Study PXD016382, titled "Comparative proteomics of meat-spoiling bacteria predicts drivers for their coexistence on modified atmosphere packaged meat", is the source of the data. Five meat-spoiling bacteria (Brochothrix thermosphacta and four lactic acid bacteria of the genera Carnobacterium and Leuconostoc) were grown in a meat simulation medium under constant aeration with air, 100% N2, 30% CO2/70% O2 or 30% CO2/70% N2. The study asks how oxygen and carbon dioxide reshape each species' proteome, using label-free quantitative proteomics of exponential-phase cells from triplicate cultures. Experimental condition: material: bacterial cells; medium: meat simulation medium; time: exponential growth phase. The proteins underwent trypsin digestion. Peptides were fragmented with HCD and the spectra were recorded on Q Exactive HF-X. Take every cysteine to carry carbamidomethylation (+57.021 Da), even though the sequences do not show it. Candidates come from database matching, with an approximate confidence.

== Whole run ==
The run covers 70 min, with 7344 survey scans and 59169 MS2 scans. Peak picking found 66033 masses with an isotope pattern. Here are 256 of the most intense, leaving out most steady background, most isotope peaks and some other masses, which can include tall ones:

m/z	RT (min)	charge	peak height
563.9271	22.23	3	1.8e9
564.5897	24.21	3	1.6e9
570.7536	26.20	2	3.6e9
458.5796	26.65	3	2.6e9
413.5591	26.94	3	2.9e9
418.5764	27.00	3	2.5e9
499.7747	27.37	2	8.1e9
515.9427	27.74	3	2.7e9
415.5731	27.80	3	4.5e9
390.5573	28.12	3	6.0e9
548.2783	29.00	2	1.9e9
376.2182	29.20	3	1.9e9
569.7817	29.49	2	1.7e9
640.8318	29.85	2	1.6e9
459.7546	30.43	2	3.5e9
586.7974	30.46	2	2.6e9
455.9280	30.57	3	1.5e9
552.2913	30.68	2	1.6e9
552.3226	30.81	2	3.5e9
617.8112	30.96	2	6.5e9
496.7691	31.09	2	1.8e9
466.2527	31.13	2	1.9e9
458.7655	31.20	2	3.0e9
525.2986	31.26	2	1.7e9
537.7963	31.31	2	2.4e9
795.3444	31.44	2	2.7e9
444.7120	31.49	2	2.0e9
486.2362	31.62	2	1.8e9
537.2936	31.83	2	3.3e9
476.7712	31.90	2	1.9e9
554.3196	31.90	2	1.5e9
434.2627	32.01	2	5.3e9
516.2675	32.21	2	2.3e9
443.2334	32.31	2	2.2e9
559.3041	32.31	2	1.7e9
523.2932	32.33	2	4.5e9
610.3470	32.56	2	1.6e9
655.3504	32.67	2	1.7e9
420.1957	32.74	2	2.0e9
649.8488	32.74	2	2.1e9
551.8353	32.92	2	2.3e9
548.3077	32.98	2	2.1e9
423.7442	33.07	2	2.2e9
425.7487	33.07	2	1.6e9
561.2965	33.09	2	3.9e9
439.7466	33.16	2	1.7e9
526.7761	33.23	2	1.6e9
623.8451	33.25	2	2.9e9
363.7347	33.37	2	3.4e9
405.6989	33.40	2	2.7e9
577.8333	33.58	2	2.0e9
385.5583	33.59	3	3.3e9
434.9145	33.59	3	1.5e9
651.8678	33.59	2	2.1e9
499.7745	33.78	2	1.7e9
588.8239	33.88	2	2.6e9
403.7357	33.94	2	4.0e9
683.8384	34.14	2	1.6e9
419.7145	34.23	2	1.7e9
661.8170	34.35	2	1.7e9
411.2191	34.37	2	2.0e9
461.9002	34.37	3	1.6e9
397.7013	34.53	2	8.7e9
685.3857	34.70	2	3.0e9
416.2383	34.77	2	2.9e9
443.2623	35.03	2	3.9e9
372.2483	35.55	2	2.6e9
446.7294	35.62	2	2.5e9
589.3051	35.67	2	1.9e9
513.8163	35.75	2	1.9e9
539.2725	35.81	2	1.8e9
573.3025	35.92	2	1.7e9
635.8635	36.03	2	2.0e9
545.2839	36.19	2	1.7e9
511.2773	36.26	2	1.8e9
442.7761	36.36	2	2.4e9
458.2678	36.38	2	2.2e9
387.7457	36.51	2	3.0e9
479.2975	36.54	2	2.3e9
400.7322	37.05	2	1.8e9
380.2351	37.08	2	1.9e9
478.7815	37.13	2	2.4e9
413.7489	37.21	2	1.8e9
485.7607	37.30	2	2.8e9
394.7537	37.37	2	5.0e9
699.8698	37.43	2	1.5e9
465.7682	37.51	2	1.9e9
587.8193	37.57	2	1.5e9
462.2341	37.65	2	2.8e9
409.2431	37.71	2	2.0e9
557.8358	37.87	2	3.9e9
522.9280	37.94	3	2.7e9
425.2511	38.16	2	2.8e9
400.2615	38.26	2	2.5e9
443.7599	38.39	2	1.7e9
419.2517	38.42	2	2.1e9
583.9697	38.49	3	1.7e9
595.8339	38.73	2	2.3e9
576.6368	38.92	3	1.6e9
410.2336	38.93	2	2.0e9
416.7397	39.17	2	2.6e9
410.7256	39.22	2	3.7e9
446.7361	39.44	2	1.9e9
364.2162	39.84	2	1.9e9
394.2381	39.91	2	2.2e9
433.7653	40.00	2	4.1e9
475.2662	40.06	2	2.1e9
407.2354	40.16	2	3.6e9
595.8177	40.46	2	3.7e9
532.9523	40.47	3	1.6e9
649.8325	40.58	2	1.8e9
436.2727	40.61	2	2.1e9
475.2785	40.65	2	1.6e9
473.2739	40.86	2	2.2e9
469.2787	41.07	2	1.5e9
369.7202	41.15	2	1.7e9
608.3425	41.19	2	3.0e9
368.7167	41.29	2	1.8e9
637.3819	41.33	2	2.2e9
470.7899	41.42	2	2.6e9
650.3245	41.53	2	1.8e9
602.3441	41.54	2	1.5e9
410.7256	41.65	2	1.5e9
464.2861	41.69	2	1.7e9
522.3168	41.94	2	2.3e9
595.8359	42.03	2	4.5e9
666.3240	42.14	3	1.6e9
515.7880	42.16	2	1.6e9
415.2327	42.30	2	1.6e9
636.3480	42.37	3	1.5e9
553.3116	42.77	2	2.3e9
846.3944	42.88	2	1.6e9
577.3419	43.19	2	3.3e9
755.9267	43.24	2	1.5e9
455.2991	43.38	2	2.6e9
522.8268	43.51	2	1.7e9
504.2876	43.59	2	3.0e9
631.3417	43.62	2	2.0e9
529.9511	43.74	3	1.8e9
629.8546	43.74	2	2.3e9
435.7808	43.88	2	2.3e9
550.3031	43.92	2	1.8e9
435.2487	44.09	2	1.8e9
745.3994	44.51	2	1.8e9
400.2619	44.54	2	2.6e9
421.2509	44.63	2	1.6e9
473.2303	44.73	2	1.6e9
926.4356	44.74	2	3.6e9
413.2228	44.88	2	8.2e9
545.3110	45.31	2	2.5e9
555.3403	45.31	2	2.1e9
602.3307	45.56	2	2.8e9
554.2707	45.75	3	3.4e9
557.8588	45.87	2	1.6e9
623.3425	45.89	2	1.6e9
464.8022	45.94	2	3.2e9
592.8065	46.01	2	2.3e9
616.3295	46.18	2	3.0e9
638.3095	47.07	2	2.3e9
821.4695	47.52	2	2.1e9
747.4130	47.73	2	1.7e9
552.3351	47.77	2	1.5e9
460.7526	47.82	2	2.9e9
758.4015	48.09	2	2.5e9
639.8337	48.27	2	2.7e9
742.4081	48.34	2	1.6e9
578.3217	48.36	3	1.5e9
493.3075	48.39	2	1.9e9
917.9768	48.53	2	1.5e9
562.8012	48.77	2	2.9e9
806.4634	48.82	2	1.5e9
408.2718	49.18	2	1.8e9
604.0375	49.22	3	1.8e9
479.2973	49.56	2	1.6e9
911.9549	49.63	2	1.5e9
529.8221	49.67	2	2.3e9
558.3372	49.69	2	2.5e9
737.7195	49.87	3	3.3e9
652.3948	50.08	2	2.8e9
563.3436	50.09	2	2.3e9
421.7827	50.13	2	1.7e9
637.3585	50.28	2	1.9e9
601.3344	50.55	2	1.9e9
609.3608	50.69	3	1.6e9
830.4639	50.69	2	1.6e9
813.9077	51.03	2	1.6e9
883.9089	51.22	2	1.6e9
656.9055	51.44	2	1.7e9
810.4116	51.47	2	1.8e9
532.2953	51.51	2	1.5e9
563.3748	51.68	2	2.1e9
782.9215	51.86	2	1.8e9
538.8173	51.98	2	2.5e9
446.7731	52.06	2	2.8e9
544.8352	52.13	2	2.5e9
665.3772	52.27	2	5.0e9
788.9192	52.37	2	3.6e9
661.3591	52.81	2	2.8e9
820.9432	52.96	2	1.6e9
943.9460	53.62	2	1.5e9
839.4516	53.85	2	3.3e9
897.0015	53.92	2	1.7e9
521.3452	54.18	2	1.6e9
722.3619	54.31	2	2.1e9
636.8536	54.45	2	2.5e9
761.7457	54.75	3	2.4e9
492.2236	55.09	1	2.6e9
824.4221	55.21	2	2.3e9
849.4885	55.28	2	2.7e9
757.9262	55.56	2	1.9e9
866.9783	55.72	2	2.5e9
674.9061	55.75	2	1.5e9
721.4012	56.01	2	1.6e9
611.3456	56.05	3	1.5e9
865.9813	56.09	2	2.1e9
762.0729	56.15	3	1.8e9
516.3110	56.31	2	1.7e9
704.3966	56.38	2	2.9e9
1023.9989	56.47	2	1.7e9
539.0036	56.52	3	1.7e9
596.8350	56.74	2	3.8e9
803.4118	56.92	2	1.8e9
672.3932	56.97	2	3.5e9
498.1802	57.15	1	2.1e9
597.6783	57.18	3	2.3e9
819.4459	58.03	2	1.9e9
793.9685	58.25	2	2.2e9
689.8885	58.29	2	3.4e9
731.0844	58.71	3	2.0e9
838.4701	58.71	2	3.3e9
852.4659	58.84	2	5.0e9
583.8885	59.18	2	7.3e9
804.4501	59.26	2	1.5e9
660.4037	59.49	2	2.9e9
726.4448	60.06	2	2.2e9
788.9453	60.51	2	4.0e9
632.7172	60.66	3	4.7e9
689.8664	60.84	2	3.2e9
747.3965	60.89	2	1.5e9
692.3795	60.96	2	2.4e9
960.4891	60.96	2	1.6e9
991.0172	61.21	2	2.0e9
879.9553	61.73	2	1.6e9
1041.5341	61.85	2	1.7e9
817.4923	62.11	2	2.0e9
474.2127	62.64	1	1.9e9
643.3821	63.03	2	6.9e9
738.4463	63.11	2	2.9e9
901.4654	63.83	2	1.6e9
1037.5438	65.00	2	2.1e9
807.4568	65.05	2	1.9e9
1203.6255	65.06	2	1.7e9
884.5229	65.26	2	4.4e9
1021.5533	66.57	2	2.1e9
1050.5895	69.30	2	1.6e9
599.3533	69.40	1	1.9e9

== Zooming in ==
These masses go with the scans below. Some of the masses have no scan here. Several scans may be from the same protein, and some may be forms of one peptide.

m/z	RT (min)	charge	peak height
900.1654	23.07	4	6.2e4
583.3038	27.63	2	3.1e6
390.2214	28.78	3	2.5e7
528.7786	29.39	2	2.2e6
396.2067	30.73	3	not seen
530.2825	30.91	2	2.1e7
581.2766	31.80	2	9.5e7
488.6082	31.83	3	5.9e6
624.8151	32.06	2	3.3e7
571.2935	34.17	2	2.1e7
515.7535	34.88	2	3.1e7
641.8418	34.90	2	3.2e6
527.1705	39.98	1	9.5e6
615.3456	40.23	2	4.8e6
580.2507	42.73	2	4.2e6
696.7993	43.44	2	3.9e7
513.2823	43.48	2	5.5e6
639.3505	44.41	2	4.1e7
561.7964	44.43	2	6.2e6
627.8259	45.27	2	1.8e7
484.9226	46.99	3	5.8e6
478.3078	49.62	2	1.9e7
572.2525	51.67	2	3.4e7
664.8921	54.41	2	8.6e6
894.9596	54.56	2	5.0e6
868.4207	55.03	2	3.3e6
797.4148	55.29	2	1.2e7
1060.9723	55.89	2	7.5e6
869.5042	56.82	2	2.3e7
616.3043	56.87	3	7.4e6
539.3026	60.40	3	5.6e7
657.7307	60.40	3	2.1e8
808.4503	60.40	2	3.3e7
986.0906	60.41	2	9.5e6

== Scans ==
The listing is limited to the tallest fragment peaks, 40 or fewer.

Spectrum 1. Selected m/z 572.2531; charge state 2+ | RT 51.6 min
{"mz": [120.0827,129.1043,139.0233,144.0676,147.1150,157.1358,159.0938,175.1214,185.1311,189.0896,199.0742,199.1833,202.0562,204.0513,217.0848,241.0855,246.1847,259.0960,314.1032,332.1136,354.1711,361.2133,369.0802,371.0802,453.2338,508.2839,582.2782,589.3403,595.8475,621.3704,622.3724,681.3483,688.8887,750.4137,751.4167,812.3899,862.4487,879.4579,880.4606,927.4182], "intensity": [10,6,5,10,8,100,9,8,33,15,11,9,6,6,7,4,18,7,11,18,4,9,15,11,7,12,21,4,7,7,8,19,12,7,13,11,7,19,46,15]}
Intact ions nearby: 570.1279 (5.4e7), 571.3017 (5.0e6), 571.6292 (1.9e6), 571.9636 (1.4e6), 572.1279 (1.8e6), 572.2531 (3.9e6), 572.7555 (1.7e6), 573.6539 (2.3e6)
Assigned peaks: y1 +R (175.12); y3 +MF (453.23); y4 +E (582.28); y5 +V (681.35); y6 +M (812.39); y7 +D (927.42); b2 +DT (217.08); b3 +D (332.11); b2-18 (199.07); b3-18 (314.10); a2 (189.09); F immonium (120.08)
Matches: {"DTDMVEMFR": 0.99}
Source protein: DUF1456 domain-containing protein (BTBSAS_50117, A0A1D2LB35)

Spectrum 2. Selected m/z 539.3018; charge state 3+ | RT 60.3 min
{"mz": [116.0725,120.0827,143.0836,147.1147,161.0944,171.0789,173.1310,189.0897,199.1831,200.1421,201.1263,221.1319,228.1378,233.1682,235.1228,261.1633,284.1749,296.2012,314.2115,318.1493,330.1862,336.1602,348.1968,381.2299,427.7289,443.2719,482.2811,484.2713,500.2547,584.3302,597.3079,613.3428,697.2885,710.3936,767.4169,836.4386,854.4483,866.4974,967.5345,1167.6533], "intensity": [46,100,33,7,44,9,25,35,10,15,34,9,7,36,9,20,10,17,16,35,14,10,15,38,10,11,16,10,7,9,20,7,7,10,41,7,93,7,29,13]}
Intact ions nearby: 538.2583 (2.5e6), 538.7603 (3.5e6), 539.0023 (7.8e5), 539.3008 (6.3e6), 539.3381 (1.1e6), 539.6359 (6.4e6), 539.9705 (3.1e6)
Assigned peaks: y1 +K (147.11); y2 +H (284.17); y3 +P (381.23); y4 +T (482.28); y5 +D (597.31); y6 +L (710.39); y7 +G (767.42); y8 +S (854.45); y8^2+ (427.73); y9 +I (967.53); y9^2+ (484.27); y11 +SL (1167.65); y11^2+ (584.33); b2 +ST (189.09); b3 +F (336.16); y8-18 (836.44); b2-18 (171.08); b3-18 (318.15); a2 (161.09); internal LS-28 (173.13); internal LS (201.13); internal FL-28 (233.17); internal PH (235.12); internal FL (261.16); internal LSL-18 (296.20); internal LSL (314.21); internal FLS-18 (330.19); internal FLS (348.20); F immonium (120.08)
Matches: {"STFLSLISGLDTPHK": 0.99}
Source protein: ABC transporter ATP-binding protein (yclH, A0A1D2LP82)

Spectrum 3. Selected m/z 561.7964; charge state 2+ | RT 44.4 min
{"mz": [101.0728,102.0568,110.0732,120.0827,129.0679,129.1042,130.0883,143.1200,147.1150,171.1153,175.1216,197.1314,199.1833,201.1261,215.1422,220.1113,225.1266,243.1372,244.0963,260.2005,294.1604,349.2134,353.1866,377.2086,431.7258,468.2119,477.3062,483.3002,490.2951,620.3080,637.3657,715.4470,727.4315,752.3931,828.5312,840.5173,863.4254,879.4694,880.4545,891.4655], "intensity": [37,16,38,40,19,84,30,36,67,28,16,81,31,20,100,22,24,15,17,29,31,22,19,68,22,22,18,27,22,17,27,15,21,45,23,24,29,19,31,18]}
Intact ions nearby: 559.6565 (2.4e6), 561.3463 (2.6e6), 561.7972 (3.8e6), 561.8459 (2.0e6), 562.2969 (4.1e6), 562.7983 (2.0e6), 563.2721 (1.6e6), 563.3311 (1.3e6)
Assigned peaks: y1 +K (147.12); y3 +TE (377.21); y4 +I (490.30); y5 +F (637.37); y6 +D (752.39); y7 +Q (880.45); b2 +EI (243.14); y1-18 (129.10); y1-17 (130.09); y7-17 (863.43); y7-18^2+ (431.73); b2-18 (225.13); b3-18 (353.19); b4-18 (468.21); a1 (102.06); a2 (215.14); internal QD (244.10); Q immonium (101.07); F immonium (120.08)
Matches: {"EIQDFITEK": 0.99}
Source protein: Lipoprotein (CNY62_08220, A0A1D2KKT3)

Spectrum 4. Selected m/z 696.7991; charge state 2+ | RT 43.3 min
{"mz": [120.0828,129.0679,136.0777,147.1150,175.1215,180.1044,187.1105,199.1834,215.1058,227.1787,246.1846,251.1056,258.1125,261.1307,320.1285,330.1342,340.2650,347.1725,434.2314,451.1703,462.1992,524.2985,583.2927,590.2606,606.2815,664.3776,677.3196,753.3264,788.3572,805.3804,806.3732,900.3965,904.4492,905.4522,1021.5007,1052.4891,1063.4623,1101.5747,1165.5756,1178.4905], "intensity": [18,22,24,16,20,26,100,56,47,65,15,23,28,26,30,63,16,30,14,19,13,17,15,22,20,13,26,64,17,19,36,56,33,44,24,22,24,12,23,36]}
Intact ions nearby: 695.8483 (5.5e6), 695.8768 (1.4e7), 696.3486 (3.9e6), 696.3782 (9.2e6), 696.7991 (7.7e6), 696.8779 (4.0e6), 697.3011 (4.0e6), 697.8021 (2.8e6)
Assigned peaks: y1 +R (175.12); y3 +GD (347.17); y4 +D (462.20); y5 +Q (590.26); y6 +Y (753.33); y7 +F (900.40); y8 +Y (1063.46); y9 +D (1178.49); b2 +DV (215.11); b3 +D (330.13); a2 (187.11); F immonium (120.08); Y immonium (136.08)
Matches: {"DVDYFYQDGDR": 0.99}
Source protein: ABC transporter ATP-binding protein (yclH, A0A1D2LP82)
Looks chimeric with: ILLM(+15.99)VQAGDATDK/2 at m/z 695.88, with y1 (147.12); b2 (227.18); b3 (340.27); y4 (434.23); y6 (606.28); y7 (677.32); y8 (805.38); y9 (904.45)

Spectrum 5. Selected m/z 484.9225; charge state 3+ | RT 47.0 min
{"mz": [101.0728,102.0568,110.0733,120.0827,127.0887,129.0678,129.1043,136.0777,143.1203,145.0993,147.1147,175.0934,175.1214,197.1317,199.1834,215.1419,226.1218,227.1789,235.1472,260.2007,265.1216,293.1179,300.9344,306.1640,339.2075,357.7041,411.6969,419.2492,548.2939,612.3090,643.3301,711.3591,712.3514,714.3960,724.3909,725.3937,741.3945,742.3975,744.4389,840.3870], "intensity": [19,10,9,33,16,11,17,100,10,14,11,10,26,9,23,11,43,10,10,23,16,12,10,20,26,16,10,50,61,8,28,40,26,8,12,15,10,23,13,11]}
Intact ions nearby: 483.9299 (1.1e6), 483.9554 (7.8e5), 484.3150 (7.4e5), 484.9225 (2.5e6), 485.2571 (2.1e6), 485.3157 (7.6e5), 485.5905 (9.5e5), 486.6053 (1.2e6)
Assigned peaks: y1 +R (175.12); y2 +M (306.16); y3 +I (419.25); y4 +E (548.29); y5 +Y (711.36); b6 (643.33); b7 +V (742.40); b7-18 (724.39); internal YE-28 (265.12); internal YE (293.12); E immonium (102.06); H immonium (110.07); F immonium (120.08); Y immonium (136.08)
Matches: {"FTHSLGVYEIMR": 0.99}
Source protein: HD domain-containing protein (ywfO, A0A1D2L269)

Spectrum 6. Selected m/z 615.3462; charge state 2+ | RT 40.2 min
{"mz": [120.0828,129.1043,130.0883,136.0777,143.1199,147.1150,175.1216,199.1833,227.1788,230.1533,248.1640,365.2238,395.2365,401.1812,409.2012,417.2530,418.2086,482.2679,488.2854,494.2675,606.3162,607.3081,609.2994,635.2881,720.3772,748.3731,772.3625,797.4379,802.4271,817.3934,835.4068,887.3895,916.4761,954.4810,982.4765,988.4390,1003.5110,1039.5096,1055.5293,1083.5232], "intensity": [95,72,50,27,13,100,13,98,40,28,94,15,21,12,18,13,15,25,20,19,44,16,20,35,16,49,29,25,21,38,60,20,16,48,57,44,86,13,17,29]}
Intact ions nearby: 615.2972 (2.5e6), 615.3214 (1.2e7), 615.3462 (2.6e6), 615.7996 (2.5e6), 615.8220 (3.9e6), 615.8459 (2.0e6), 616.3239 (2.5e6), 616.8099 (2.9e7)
Assigned peaks: y1 +K (147.12); y4 +NGV (417.25); y5 +A (488.29); y7 +WQ (802.43); y8 +N (916.48); y9 +S (1003.51); b2 +IL (227.18); y1-18 (129.10); y1-17 (130.09); a2 (199.18)
Matches: {"ILSNWQANGVK": 0.99}
Source protein: DnaD domain protein (BTBSAS_210005, A0A1D2KD25)
Looks chimeric with: RDEYALSFTK/2 at m/z 615.32, with y2 (248.16); y3 (395.24); b3 (401.18); y4 (482.27); b5 (635.29); b6 (748.37); b7 (835.41); b8 (982.48); b9 (1083.52)

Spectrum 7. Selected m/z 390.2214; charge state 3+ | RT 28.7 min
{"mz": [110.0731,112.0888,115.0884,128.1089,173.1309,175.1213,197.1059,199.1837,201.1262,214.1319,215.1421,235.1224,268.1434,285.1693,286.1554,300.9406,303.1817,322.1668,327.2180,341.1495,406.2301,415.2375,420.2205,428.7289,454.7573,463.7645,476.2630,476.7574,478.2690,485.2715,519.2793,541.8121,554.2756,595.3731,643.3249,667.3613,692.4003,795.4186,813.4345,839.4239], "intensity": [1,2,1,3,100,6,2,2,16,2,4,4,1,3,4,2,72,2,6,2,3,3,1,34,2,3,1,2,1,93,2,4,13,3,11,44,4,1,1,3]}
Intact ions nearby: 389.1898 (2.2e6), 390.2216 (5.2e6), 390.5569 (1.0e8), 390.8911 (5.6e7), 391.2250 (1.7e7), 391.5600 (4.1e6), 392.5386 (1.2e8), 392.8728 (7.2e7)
Assigned peaks: y1 +R (175.12); y4 +TTT (478.27); y6 +TL (692.40); y7^2+ +H (415.24); y8^2+ +P (463.76); y7-18^2+ (406.23); y8-18^2+ (454.76); y9-18^2+ (519.28); a2 (215.14); H immonium (110.07); R-17 immonium (112.09)
Matches: {"IEPHTLTTTR": 0.90}
Source protein: 3-hydroxy-3-methylglutaryl coenzyme A reductase (CNY62_01725, A0A1D2LTJ4)

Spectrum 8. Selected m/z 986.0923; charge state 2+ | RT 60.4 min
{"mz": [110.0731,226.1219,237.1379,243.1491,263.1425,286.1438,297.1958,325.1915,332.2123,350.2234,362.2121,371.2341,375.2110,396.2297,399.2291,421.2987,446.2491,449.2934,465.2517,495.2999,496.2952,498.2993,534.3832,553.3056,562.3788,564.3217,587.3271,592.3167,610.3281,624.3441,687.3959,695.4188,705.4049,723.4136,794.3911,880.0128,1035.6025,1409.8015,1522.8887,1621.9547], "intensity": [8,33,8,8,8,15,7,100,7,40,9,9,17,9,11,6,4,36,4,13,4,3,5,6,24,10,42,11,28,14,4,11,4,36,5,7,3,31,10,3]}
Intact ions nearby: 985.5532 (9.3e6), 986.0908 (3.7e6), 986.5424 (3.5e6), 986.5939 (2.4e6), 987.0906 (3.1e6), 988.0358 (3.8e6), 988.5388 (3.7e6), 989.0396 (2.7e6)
Assigned peaks: y3 +PMK (375.21); y4 +A (446.25); y6 +QL (687.40); y13 (1409.80); y13^2+ (705.40); y14 +L (1522.89); y15 +V (1621.95); y16^2+ +H (880.01); b3 +LVH (350.22); b4 +V (449.29); b5 +L (562.38); b3-18 (332.21); a4 (421.30); a5 (534.38); internal PVNLA (495.30); H immonium (110.07)
Matches: {"LVHVLPVNLALDQLAPMK": 0.90}
Source protein: Potassium-transporting ATPase KdpC subunit (kdpC, A0A1D2KLK2)

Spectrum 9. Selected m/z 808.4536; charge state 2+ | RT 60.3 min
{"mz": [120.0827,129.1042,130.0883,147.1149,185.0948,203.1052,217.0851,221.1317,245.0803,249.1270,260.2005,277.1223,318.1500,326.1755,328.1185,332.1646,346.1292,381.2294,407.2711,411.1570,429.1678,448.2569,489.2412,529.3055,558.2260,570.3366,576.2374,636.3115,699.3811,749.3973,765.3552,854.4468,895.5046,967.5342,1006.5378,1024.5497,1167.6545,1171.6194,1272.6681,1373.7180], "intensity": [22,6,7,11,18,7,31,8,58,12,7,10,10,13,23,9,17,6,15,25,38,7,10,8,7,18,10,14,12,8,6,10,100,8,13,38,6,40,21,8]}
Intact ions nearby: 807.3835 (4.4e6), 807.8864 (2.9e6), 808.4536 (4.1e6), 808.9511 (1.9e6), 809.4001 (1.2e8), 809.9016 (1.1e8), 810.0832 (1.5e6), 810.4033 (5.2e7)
The same neutral mass as scan 2, at another charge and at about the same time. Shared peaks include that scan's y1, y3, y8, y9 and y11.
Assigned peaks: y1 +K (147.11); y3 +PH (381.23); y8 (854.45); y9 +I (967.53); y11 +SL (1167.65); y1-18 (129.10); y1-17 (130.09); y7-18 (749.40); b3-18 (318.15); F immonium (120.08)
Matches: {"STFLSLISGLDTPHK": 0.90}
Source protein: ABC transporter ATP-binding protein (yclH, A0A1D2LP82)
Looks chimeric with: DETTFEPVEYFIK/2 at m/z 809.40, with b2 (245.08); y2 (260.20); b3 (346.13); y3 (407.27); y4 (570.34); y5 (699.38); y7 (895.50); y8 (1024.55); y9 (1171.62); y10 (1272.67); y11 (1373.72)

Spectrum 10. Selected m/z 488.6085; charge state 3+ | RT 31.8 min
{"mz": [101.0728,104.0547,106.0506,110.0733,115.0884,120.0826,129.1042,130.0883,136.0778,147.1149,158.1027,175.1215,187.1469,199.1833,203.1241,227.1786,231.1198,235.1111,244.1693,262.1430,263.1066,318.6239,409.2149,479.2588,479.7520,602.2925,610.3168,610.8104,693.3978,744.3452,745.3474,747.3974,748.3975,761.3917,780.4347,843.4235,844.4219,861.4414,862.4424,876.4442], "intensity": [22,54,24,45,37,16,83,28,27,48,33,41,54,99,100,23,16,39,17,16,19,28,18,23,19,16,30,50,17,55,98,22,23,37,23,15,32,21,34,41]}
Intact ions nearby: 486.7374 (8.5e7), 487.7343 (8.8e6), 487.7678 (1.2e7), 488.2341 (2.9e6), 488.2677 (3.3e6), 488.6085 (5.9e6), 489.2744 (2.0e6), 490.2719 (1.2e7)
Assigned peaks: y1 +K (147.11); y2 +D (262.14); y3 +F (409.21); y6 +GVK (693.40); y7 +S (780.43); b2 +II (227.18); y1-18 (129.10); y1-17 (130.09); y11-18^2+ (610.32); y11-17^2+ (610.81); a2 (199.18); Q immonium (101.07); F immonium (120.08)
Matches: {"IIQNNTSGVKFDK": 0.99}
Source protein: Potassium-transporting ATPase KdpC subunit (kdpC, A0A1D2KLK2)

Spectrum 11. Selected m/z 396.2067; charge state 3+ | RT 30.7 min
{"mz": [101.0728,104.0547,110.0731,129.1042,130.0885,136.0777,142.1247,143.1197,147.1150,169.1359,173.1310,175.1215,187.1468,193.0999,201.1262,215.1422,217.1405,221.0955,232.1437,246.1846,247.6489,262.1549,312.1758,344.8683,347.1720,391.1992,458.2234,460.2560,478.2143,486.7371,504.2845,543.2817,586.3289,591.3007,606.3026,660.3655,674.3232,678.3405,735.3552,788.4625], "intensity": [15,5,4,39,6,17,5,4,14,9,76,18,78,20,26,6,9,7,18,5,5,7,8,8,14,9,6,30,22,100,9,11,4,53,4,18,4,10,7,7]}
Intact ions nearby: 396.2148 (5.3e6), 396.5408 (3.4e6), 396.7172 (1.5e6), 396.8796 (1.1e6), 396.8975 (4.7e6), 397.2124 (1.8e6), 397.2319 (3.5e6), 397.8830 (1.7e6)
Assigned peaks: y1 +R (175.12); y3^2+ +YR (247.65); y6^2+ +YEE (458.22); y7^2+ +G (486.74); y8^2+ +I (543.28); b2 +TI (215.14); y4-17 (606.30); y5-17 (735.36); a2 (187.15); Y immonium (136.08)
Matches: {"TIGYEEYRR": 0.99}
Source protein: ABC transporter ATP-binding protein (yclH, A0A1D2LP82)

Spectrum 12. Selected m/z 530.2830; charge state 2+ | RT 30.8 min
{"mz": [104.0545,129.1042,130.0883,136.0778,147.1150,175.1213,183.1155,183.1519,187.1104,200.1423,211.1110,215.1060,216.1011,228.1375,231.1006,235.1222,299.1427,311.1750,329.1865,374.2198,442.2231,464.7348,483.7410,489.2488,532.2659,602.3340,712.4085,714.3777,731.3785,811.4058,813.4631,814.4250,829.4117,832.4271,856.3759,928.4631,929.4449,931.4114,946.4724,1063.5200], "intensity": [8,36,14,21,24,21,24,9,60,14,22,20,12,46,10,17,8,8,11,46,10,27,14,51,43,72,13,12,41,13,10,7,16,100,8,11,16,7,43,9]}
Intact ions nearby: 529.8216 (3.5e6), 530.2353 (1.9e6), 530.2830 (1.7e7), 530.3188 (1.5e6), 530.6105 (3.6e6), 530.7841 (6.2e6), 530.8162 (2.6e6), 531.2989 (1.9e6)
Assigned peaks: y1 +R (175.12); y3 +AQ (374.22); y4 +D (489.25); y5 +I (602.33); y6 +E (731.38); y7 +T (832.43); y8 +N (946.47); b2 +IN (228.14); b3 +T (329.19); y8-18 (928.46); y8-17 (929.44); y8-18^2+ (464.73); b2-17 (211.11); b3-18 (311.18); a2 (200.14); internal NT (216.10); internal TE (231.10)
Matches: {"INTEIDAQR": 0.99}
Source protein: DnaD domain protein (BTBSAS_210005, A0A1D2KD25)

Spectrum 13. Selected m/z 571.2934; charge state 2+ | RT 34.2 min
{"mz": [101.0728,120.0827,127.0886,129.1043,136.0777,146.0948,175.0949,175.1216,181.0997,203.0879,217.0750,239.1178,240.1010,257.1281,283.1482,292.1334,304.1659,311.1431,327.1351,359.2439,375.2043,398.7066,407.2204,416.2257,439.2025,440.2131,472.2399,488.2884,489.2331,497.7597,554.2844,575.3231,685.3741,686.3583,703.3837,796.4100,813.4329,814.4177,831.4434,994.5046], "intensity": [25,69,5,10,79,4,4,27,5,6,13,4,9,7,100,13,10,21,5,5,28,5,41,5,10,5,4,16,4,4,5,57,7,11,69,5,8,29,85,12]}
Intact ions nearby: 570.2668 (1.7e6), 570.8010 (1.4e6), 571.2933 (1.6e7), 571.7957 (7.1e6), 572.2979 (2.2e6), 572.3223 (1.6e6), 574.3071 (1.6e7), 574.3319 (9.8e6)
Assigned peaks: y1 +R (175.12); y2 +E (304.17); y3 +A (375.20); y4 +L (488.29); y5 +S (575.32); y6 +Q (703.38); y7 +Q (831.44); y7^2+ (416.23); y8 +Y (994.50); y8^2+ (497.76); b2 +FY (311.14); b3 +Q (439.20); y6-18 (685.37); y6-17 (686.36); y7-18 (813.43); y7-17 (814.42); y7-18^2+ (407.22); a2 (283.15); internal QQ (257.13); internal YQ (292.13); Q immonium (101.07); F immonium (120.08); Y immonium (136.08)
Matches: {"FYQQSLAER": 0.99}
Source protein: 3-hydroxy-3-methylglutaryl coenzyme A reductase (CNY62_01725, A0A1D2LTJ4)

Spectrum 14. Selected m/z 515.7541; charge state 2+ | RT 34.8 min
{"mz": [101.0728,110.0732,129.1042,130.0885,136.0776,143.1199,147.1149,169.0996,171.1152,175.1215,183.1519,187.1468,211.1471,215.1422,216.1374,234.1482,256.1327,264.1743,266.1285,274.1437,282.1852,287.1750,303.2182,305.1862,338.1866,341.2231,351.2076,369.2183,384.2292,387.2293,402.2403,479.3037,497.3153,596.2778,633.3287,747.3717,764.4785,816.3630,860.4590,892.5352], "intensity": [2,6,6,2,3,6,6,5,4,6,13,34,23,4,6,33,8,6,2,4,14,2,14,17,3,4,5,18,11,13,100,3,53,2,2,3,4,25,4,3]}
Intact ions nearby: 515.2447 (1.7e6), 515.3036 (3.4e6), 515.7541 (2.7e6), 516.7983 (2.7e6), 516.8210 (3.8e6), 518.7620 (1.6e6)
Assigned peaks: y1 +R (175.12); y2 +Y (338.19); y4 +EE (596.28); y6 +GY (816.36); b2 +TI (215.14); a2 (187.15); Y immonium (136.08)
Matches: {"TIGYEEYR": 0.99}
Source protein: ABC transporter ATP-binding protein (yclH, A0A1D2LP82)

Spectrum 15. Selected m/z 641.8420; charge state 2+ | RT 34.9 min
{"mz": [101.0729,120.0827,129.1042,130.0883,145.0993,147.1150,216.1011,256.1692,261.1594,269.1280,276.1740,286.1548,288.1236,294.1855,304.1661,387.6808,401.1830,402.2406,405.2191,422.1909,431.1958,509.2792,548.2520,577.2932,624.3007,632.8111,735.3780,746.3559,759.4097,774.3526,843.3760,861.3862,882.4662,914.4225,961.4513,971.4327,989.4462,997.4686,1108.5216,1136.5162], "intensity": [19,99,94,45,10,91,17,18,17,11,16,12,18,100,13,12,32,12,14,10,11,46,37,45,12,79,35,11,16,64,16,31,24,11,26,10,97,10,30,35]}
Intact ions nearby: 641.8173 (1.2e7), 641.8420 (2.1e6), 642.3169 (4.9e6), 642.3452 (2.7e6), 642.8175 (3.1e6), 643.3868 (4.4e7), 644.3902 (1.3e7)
Assigned peaks: y1 +K (147.12); y2 +N (261.16); y7 (914.42); b3 +GVV (256.17); y1-17 (130.09); a2 (129.10)
Matches: {"GVVLHNTWDNK": 0.65}
Source protein: N-acetylmuramoyl-L-alanine amidase (CNY62_01425, A0A1D2L711), if the peptide is right

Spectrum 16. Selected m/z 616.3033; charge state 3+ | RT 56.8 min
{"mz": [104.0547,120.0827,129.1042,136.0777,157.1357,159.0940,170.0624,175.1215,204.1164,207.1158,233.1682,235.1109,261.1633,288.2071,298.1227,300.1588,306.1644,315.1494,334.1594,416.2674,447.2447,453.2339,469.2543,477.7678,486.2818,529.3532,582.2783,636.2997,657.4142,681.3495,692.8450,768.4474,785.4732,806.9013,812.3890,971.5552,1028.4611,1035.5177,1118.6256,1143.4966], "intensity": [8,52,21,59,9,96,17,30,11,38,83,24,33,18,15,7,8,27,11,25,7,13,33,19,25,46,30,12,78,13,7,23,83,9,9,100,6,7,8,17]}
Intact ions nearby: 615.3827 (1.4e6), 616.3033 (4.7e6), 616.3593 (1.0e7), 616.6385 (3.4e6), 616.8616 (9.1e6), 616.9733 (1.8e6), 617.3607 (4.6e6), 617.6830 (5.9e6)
Relative to scan 1, this peptide measures about 703.40 Da heavier. Recurring here: that scan's y1, y3, y4, y5 and y6. Shifted by that mass: scan 1's b3 to 1035.52 (b9 here).
Assigned peaks: y1 +R (175.12); y3 +MF (453.23); y4 +E (582.28); y5 +V (681.35); y6 +M (812.39); y8 +TD (1028.46); y9 +D (1143.50); y10^2+ +K (636.30); y11^2+ +I (692.85); y13^2+ +LD (806.90); b2 +YA (235.11); b9 (1035.52); a2 (207.12); internal ALD (300.16); M immonium (104.05); F immonium (120.08); Y immonium (136.08)
Matches: {"YALDIKDTDMVEMFR": 0.99}
Source protein: DUF1456 domain-containing protein (BTBSAS_50117, A0A1D2LB35)

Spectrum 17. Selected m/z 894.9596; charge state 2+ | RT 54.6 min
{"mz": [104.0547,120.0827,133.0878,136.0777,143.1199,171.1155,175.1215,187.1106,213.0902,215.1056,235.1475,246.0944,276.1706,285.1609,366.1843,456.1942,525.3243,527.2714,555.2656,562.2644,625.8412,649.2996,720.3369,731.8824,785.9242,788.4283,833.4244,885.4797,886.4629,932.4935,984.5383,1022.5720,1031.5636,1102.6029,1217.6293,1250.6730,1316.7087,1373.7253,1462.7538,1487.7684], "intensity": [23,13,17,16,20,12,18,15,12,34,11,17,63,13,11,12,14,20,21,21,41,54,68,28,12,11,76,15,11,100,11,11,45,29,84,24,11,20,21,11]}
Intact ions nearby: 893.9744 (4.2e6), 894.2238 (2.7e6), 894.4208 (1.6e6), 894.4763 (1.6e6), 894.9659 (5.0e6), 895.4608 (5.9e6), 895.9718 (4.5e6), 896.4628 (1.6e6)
Assigned peaks: y1 +R (175.12); y2 +T (276.17); y5 +GND (562.26); y6 +S (649.30); y7 +A (720.34); y8 +L (833.42); y9 +V (932.49); y10 +V (1031.56); y11 +A (1102.60); y12 +D (1217.63); y13 +V (1316.71); y14 +G (1373.73); y15 +N (1487.77); b2 +GI (171.12); b5-17 (456.19); b6-17 (555.27); a2 (143.12); internal VD-28 (187.11); internal VD (215.11); internal MN (246.09); M immonium (104.05)
Matches: {"GIMNGVDAVVLASGNDTR": 0.99}
Source protein: 3-hydroxy-3-methylglutaryl coenzyme A reductase (CNY62_01725, A0A1D2LTJ4)

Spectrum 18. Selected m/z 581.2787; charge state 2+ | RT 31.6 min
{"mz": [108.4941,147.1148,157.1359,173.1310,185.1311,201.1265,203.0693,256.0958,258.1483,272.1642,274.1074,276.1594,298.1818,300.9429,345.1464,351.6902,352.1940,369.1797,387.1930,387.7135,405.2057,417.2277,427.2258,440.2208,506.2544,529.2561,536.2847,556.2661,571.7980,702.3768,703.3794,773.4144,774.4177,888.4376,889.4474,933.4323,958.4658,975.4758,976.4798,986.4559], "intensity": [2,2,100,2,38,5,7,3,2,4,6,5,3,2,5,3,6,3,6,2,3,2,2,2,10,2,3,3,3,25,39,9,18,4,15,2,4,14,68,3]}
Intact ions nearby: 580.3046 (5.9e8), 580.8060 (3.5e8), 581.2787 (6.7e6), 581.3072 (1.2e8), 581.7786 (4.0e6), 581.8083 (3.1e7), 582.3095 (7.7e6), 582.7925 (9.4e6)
Assigned peaks: -
Matches: unassigned

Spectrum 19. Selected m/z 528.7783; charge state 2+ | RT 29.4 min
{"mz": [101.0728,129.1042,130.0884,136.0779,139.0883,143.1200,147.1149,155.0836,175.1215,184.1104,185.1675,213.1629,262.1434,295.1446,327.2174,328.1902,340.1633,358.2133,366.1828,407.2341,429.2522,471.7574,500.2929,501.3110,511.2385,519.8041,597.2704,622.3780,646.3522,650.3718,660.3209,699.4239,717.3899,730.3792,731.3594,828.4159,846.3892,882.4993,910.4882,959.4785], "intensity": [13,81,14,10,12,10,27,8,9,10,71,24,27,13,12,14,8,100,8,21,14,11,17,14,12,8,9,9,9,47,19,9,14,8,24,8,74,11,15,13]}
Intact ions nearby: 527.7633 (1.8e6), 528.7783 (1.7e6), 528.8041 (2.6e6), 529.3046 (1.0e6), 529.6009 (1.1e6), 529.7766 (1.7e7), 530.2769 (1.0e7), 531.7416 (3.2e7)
Assigned peaks: -
Matches: unidentified

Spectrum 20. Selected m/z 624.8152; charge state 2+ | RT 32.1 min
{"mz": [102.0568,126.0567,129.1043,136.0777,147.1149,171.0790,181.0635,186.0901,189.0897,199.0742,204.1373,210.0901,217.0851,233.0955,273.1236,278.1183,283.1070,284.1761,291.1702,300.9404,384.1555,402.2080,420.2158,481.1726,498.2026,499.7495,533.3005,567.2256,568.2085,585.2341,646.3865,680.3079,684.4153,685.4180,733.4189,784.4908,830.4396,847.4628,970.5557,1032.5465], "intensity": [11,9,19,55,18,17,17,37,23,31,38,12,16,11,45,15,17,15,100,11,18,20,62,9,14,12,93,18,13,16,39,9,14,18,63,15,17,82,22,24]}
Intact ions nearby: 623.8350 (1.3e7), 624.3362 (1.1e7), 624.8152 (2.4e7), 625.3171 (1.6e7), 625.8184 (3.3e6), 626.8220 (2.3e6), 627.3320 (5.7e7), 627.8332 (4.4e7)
Assigned peaks: y1 +K (147.11); y2 +G (204.14); y3 +S (291.17); y4 +E (420.22); y5 +L (533.30); y6 +I (646.39); y7 +S (733.42); y8 +N (847.46); y10 +GQ (1032.55); b2 +ES (217.09); y1-18 (129.10); y4-18 (402.21); y8-17 (830.44); b2-18 (199.07); b4-18 (384.16); b5-18 (498.20); b6-18 (585.23); a1 (102.06); a2 (189.09); internal GQ (186.09); internal SGQ (273.12)
Matches: {"ESGQNSILESGK": 0.99}
Source protein: Iron-sulfur cluster biosynthesis family protein (CNY62_08015, A0A1D2LKT8)

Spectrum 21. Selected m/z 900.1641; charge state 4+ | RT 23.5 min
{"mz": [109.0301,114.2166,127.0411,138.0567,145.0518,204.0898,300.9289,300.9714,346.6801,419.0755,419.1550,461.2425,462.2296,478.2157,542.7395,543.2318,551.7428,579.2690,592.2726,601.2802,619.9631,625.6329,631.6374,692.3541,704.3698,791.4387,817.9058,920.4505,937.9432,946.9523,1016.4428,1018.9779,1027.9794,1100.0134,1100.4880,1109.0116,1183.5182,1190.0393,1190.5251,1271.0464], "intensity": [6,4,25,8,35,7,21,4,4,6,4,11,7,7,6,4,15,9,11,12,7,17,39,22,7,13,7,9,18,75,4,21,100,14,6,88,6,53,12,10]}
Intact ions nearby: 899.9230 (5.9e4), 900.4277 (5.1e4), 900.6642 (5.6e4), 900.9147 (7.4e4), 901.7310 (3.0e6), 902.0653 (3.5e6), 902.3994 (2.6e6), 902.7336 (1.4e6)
Assigned peaks: -
Matches: no peptide assigned

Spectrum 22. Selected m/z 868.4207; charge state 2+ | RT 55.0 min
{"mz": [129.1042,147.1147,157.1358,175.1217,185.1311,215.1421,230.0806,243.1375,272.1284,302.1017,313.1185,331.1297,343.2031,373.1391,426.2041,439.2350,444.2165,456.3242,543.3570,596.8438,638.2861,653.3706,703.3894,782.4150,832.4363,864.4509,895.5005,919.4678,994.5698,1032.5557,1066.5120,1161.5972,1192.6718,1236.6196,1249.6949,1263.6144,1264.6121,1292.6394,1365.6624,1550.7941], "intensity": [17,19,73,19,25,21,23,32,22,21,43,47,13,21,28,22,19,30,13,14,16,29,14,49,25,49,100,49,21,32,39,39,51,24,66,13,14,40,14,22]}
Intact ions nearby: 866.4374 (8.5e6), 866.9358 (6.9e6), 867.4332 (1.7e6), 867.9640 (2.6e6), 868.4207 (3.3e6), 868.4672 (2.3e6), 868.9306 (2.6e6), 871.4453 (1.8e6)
Assigned peaks: y1 +K (147.11); y4 +PIV (456.32); y5 +S (543.36); y6 +C (703.39); y7 +E (832.44); y8 +S (919.47); y9 +L (1032.56); y10 +E (1161.60); y11 +M (1292.64); b2 +DN (230.08); b3 +T (331.13); b4 +L (444.22); y1-18 (129.10); b3-18 (313.12); b4-18 (426.20)
Matches: {"DNTLMELSECSPIVK": 0.90}
Source protein: HD domain-containing protein (ywfO, A0A1D2L269)
Looks chimeric with: VDGVEGISDPTGMFGVR/2 at m/z 868.43, with y1 (175.12); b3 (272.13); y8 (864.45); y10 (1066.51); y12 (1236.62); y13 (1365.66)

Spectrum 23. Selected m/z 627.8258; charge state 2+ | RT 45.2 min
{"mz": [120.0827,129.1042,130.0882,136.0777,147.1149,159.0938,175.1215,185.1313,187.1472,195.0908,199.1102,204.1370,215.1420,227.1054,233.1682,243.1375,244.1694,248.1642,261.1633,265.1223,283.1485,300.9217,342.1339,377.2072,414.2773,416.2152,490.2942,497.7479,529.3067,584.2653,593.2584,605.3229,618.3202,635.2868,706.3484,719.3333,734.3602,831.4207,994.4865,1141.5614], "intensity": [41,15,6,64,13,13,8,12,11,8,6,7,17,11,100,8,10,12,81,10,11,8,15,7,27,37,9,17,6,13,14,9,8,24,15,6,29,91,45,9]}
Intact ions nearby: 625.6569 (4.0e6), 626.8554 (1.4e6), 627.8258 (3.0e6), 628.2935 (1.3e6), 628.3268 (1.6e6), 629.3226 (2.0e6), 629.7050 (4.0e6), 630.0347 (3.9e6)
Assigned peaks: y1 +K (147.11); y2 +T (248.16); y3 +E (377.21); y4 +I (490.29); y5 +D (605.32); y6 +E (734.36); y7 +P (831.42); y7^2+ (416.22); y8 +Y (994.49); y8^2+ (497.75); y9 +F (1141.56); b2 +IF (261.16); y1-18 (129.10); y1-17 (130.09); a2 (233.17); internal PE-28 (199.11); internal IE-28 (215.14); internal PE (227.11); internal IE (243.14); internal PED (342.13); internal PEDIE (584.27); F immonium (120.08); Y immonium (136.08)
Matches: {"IFYPEDIETK": 0.99}
Source protein: HD domain-containing protein (ywfO, A0A1D2L269)

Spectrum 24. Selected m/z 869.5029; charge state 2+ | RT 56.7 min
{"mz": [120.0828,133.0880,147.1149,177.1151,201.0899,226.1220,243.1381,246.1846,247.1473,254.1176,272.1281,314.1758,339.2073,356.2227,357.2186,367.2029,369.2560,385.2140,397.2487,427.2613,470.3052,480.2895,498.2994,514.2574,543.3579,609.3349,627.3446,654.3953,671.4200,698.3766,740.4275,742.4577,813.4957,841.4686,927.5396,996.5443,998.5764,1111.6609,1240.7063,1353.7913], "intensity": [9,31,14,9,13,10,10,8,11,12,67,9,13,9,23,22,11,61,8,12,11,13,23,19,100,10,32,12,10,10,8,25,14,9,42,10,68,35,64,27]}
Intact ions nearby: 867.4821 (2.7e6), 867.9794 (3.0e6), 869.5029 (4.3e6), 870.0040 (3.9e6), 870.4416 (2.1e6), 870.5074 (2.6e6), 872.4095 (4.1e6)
Assigned peaks: y1 +K (147.11); y2 +V (246.18); y5 +PSL (543.36); y6 +Q (671.42); y7 +A (742.46); y8 +A (813.50); y9 +N (927.54); y10 +A (998.58); y11 +I (1111.66); y12 +E (1240.71); y13 +I (1353.79); b2 +EA (201.09); b3 +A (272.13); b4 +L (385.21); b5 +I (498.30); b6 +E (627.34); b7 +I (740.43); b10 +ANA (996.54); y6-17 (654.40); b3-18 (254.12); b4-18 (367.20); b5-18 (480.29); b6-18 (609.33); a4 (357.22); a5 (470.31); internal QP (226.12); internal IE (243.14); internal EIA (314.18); internal LIE (356.22); internal AALI (369.26); internal PSLV (397.25); internal ALIE (427.26)
Matches: {"EAALIEIANAAQPSLVK": 0.99}
Source protein: 3-hydroxy-3-methylglutaryl coenzyme A reductase (CNY62_01725, A0A1D2LTJ4)

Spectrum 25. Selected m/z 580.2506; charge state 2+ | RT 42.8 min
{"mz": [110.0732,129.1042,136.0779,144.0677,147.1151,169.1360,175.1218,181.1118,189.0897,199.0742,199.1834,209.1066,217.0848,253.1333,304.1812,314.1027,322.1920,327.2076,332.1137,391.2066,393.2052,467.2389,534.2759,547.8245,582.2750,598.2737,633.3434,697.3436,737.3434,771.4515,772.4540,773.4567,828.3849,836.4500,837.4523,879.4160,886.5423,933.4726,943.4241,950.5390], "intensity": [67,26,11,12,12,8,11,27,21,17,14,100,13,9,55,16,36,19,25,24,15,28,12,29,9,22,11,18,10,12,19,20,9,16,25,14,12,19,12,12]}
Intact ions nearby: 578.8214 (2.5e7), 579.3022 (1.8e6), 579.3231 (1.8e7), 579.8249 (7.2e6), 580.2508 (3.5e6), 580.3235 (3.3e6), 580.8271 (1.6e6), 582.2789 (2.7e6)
Relative to scan 1, the neutral mass is about 15.99 Da heavier. The peaks in common include scan 1's b2, b3 and y1. Shifted by that mass: scan 1's y4 to 598.27, y5 to 697.34, y6 to 828.38.
Assigned peaks: y1 +R (175.12); y2 +F (322.19); y4 +EM(+15.99) (598.27); y5 +V (697.34); y6 +M (828.38); b2 +DT (217.08); b3 +D (332.11); y2-18 (304.18); y4-64 (534.28); y5-64 (633.34); y7-64 (879.42); b2-18 (199.07); b3-18 (314.10); a2 (189.09)
Matches: {"DTDMVEM(+15.99)FR": 0.99}
Source protein: DUF1456 domain-containing protein (BTBSAS_50117, A0A1D2LB35)

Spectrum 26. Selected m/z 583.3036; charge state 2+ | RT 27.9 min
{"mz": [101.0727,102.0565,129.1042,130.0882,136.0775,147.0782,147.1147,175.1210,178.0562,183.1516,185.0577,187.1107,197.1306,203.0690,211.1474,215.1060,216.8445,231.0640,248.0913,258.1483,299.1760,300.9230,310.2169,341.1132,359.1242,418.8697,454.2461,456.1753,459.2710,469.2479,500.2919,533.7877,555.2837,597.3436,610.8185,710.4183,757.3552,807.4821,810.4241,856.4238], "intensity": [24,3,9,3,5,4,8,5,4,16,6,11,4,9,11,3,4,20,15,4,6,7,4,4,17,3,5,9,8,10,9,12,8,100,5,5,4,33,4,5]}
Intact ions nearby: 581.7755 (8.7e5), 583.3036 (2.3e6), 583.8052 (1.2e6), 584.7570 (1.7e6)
Assigned peaks: y1 +K (147.11); y4 +PQQ (500.29); y5 +P (597.34); y5^2+ (299.18); y7 +PL (807.48); b2 +DD (231.06); b3 +Q (359.12); b4 +P (456.18); y1-18 (129.10); y1-17 (130.09); y2-17 (258.15); b3-18 (341.11); a2 (203.07); internal PL-28 (183.15); internal PL (211.15); Q immonium (101.07)
Matches: {"DDQPLPPQQK": 0.99}
Source protein: DUF1456 domain-containing protein (BTBSAS_50117, A0A1D2LB35)

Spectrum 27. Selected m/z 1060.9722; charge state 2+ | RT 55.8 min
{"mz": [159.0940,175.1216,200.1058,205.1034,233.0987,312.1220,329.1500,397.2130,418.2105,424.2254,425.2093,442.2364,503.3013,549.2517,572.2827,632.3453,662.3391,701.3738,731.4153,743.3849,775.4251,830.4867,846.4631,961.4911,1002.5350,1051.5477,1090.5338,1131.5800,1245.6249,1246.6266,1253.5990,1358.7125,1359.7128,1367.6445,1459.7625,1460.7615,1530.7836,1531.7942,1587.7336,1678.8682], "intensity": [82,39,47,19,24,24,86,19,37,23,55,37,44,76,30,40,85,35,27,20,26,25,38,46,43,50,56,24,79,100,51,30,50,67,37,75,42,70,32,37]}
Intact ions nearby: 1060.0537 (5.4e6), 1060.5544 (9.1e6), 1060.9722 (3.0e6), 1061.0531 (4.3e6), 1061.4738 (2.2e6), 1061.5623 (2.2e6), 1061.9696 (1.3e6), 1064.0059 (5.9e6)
Assigned peaks: -
Matches: unknown

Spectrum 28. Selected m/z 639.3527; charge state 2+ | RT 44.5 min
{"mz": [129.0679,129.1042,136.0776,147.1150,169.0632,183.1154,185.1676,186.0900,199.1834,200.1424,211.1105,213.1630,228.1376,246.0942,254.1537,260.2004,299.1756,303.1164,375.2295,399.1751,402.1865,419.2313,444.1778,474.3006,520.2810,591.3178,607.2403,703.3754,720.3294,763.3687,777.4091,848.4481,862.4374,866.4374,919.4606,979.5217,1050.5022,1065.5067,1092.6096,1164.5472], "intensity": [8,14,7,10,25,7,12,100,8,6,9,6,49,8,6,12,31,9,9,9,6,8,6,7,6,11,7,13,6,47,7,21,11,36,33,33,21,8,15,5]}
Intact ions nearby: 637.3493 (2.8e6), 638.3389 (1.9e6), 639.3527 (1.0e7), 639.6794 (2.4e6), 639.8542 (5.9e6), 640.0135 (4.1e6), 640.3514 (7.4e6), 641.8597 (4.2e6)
Assigned peaks: y1 +K (147.12); y2 +I (260.20); y3 +D (375.23); y4 +V (474.30); y6 +ND (703.38); y7 +Y (866.44); y8 +L (979.52); y9 +I (1092.61); b2 +GQ (186.09); b3 +I (299.18); y1-18 (129.10); b2-17 (169.06); internal NDVD (444.18); Y immonium (136.08)
Matches: {"GQILYNDVDIK": 0.99}
Source protein: ABC transporter ATP-binding protein (yclH, A0A1D2LP82)

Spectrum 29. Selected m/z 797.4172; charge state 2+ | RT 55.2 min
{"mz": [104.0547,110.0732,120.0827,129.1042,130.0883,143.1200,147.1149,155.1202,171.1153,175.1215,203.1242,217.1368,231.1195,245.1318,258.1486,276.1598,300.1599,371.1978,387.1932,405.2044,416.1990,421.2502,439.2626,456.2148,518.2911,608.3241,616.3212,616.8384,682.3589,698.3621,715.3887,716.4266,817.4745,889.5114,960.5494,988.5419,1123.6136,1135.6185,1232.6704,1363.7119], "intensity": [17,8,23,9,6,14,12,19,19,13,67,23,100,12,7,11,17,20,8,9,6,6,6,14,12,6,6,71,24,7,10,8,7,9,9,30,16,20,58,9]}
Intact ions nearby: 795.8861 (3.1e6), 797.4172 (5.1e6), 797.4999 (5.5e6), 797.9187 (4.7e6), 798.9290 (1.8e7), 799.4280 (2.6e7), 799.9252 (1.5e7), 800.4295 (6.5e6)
Assigned peaks: y1 +K (147.11); y2 +E (276.16); y3 +E (405.20); y4 +I (518.29); y6 +VV (716.43); y7 +T (817.47); y9 +GN (988.54); y10 +F (1135.62); y11 +P (1232.67); y11^2+ (616.84); y12 +M (1363.71); y12^2+ (682.36); b2 +VM (231.12); y1-18 (129.10); y1-17 (130.09); y2-18 (258.15); y3-18 (387.19); y11-17^2+ (608.32); a2 (203.12); internal PF-28 (217.14); internal PF (245.13); internal PFGN (416.20); internal PFGNTV (616.32); M immonium (104.05); F immonium (120.08)
Matches: {"VMMPFGNTVVIEEK": 0.99}
Source protein: HD domain-containing protein (ywfO, A0A1D2L269)

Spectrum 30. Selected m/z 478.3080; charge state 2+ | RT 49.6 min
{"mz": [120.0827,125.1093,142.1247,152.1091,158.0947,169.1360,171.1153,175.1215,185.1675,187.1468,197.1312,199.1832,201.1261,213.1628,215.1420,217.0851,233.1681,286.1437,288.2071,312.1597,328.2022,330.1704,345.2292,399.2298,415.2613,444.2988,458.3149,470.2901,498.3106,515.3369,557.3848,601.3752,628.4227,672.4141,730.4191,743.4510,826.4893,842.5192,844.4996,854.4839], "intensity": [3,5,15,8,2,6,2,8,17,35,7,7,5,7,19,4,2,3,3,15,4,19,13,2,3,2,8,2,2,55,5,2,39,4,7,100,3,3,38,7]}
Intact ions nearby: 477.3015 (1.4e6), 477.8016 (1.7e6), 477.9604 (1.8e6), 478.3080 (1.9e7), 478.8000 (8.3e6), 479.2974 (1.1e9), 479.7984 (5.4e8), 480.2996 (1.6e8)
Assigned peaks: y1 +R (175.12); y3 +LG (345.23); y4 +V (444.30); y5 +L (557.38); y6 +D (672.41); y7 +A (743.45); y8 +V (842.52); b2 +IV (213.16); b4 +AD (399.23); y1-17 (158.09); y3-17 (328.20); a2 (185.17); internal VAD (286.14)
Matches: {"IVADLVLGR": 0.98}
Source protein: D-amino acid oxidase (dadA, A0A2X0QJ37)

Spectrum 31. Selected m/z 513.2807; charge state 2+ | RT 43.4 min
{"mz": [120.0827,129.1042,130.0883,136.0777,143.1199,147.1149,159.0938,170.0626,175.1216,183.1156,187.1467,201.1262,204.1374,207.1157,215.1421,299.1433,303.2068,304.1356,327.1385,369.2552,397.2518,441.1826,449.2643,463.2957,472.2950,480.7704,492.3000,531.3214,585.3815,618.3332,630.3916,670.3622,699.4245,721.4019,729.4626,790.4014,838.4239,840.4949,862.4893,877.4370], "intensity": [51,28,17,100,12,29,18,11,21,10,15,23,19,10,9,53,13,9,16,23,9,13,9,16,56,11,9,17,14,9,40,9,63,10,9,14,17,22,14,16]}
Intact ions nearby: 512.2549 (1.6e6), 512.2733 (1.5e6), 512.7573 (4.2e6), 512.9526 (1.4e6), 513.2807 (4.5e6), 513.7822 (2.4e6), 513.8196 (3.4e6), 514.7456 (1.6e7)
Assigned peaks: y1 +R (175.12); y4 +PIS (472.30); y5 +L (585.38); y6 +N (699.42); y7 +Y (862.49); b2 +YY (327.14); b3 +N (441.18); a2 (299.14); internal IS-18 (183.12); internal IS (201.13); Y immonium (136.08)
Matches: {"YYNLPISR": 0.99}
Source protein: N-acetylmuramoyl-L-alanine amidase (CNY62_01425, A0A1D2L711)

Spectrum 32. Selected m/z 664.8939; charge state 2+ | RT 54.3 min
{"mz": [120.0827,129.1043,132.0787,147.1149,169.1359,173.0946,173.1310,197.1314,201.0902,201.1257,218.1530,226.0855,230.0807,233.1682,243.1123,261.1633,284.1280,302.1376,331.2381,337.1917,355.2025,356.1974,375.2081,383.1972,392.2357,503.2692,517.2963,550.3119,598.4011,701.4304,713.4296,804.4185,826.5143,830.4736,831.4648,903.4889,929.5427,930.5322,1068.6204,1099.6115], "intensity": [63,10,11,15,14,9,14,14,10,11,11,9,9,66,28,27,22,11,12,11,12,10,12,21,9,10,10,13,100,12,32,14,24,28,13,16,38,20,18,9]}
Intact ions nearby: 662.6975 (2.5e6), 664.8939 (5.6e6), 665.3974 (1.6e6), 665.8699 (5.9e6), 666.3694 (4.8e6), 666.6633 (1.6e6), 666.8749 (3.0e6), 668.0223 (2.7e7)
Assigned peaks: y1 +K (147.11); y2 +A (218.15); y3 +L (331.24); y6 +PGL (598.40); y7 +D (713.43); y8 +I (826.51); y10 +NQ (1068.62); b2 +FL (261.16); b3 +N (375.21); b4 +Q (503.27); y1-18 (129.10); y2-17 (201.13); a2 (233.17); internal NQ (243.11); internal LNQ (356.20); internal IDPG (383.20); F immonium (120.08)
Matches: {"FLNQIDPGLLAK": 0.99}
Source protein: Lipoprotein (CNY62_08220, A0A1D2KKT3)
Looks chimeric with: EATVVELNDLVK/2 at m/z 665.38, with b2 (201.09); b3 (302.14); y6 (701.43); y7 (830.47); y8 (929.54)

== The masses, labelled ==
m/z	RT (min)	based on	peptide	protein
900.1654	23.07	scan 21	unknown	-
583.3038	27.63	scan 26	DDQPLPPQQK	DUF1456 domain-containing protein (A0A1D2LB35)
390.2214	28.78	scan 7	IEPHTLTTTR	3-hydroxy-3-methylglutaryl coenzyme A reductase (A0A1D2LTJ4)
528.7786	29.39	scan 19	unknown	-
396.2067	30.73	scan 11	TIGYEEYRR	yclH
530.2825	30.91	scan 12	INTEIDAQR	DnaD domain protein (A0A1D2KD25)
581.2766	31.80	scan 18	unknown	-
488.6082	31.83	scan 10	IIQNNTSGVKFDK	kdpC
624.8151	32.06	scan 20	ESGQNSILESGK	Iron-sulfur cluster biosynthesis family protein (A0A1D2LKT8)
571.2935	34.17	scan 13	FYQQSLAER	3-hydroxy-3-methylglutaryl coenzyme A reductase (A0A1D2LTJ4)
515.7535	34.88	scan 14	TIGYEEYR	yclH
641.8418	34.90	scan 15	GVVLHNTWDNK (uncertain)	N-acetylmuramoyl-L-alanine amidase (A0A1D2L711), if the peptide is right
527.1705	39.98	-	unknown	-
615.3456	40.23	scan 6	ILSNWQANGVK	DnaD domain protein (A0A1D2KD25)
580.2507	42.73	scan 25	DTDMVEM(+15.99)FR	DUF1456 domain-containing protein (A0A1D2LB35)
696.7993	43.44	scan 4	DVDYFYQDGDR	yclH
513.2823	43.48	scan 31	YYNLPISR	N-acetylmuramoyl-L-alanine amidase (A0A1D2L711)
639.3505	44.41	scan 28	GQILYNDVDIK	yclH
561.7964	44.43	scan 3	EIQDFITEK	Lipoprotein (A0A1D2KKT3)
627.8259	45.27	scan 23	IFYPEDIETK	ywfO
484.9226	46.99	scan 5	FTHSLGVYEIMR	ywfO
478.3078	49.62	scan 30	IVADLVLGR	dadA
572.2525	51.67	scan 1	DTDMVEMFR	DUF1456 domain-containing protein (A0A1D2LB35)
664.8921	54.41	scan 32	FLNQIDPGLLAK	Lipoprotein (A0A1D2KKT3)
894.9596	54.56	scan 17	GIMNGVDAVVLASGNDTR	3-hydroxy-3-methylglutaryl coenzyme A reductase (A0A1D2LTJ4)
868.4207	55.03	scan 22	DNTLMELSECSPIVK	ywfO
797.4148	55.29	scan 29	VMMPFGNTVVIEEK	ywfO
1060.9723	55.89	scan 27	unknown	-
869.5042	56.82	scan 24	EAALIEIANAAQPSLVK	3-hydroxy-3-methylglutaryl coenzyme A reductase (A0A1D2LTJ4)
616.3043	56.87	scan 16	YALDIKDTDMVEMFR	DUF1456 domain-containing protein (A0A1D2LB35)
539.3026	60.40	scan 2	STFLSLISGLDTPHK	yclH
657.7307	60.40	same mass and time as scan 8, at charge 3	LVHVLPVNLALDQLAPMK	kdpC
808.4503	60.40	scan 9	STFLSLISGLDTPHK	yclH
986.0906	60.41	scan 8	LVHVLPVNLALDQLAPMK	kdpC

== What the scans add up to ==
- Scans 1, 16, 25 and 26: 3 peptides of DUF1456 domain-containing protein (BTBSAS_50117, A0A1D2LB35). These scans cover residues 12-26 and 82-91 of its 166 residues.
- Scans 2, 4, 9, 11, 14 and 28: 5 peptides of ABC transporter ATP-binding protein (yclH, A0A1D2LP82). These scans cover residues 8-18 and 47-81 of its 224 residues.
- Scans 3 and 32: 2 peptides of Lipoprotein (CNY62_08220, A0A1D2KKT3). These scans cover residues 181-192 and 257-265 of its 274 residues.
- Scans 5, 22, 23 and 29: 4 peptides of HD domain-containing protein (ywfO, A0A1D2L269). These scans cover residues 59-70, 201-214, 380-394 and 406-415 of its 436 residues.
- Scans 6 and 12: 2 peptides of DnaD domain protein (BTBSAS_210005, A0A1D2KD25). These scans cover residues 83-91 and 184-194 of its 244 residues.
- Scans 7, 13, 17 and 24: 4 peptides of 3-hydroxy-3-methylglutaryl coenzyme A reductase (CNY62_01725, A0A1D2LTJ4). These scans cover residues 4-12, 129-145, 224-233 and 263-280 of its 423 residues.
- Scans 8 and 10: 2 peptides of Potassium-transporting ATPase KdpC subunit (kdpC, A0A1D2KLK2). These scans cover residues 157-169 and 174-191 of its 191 residues.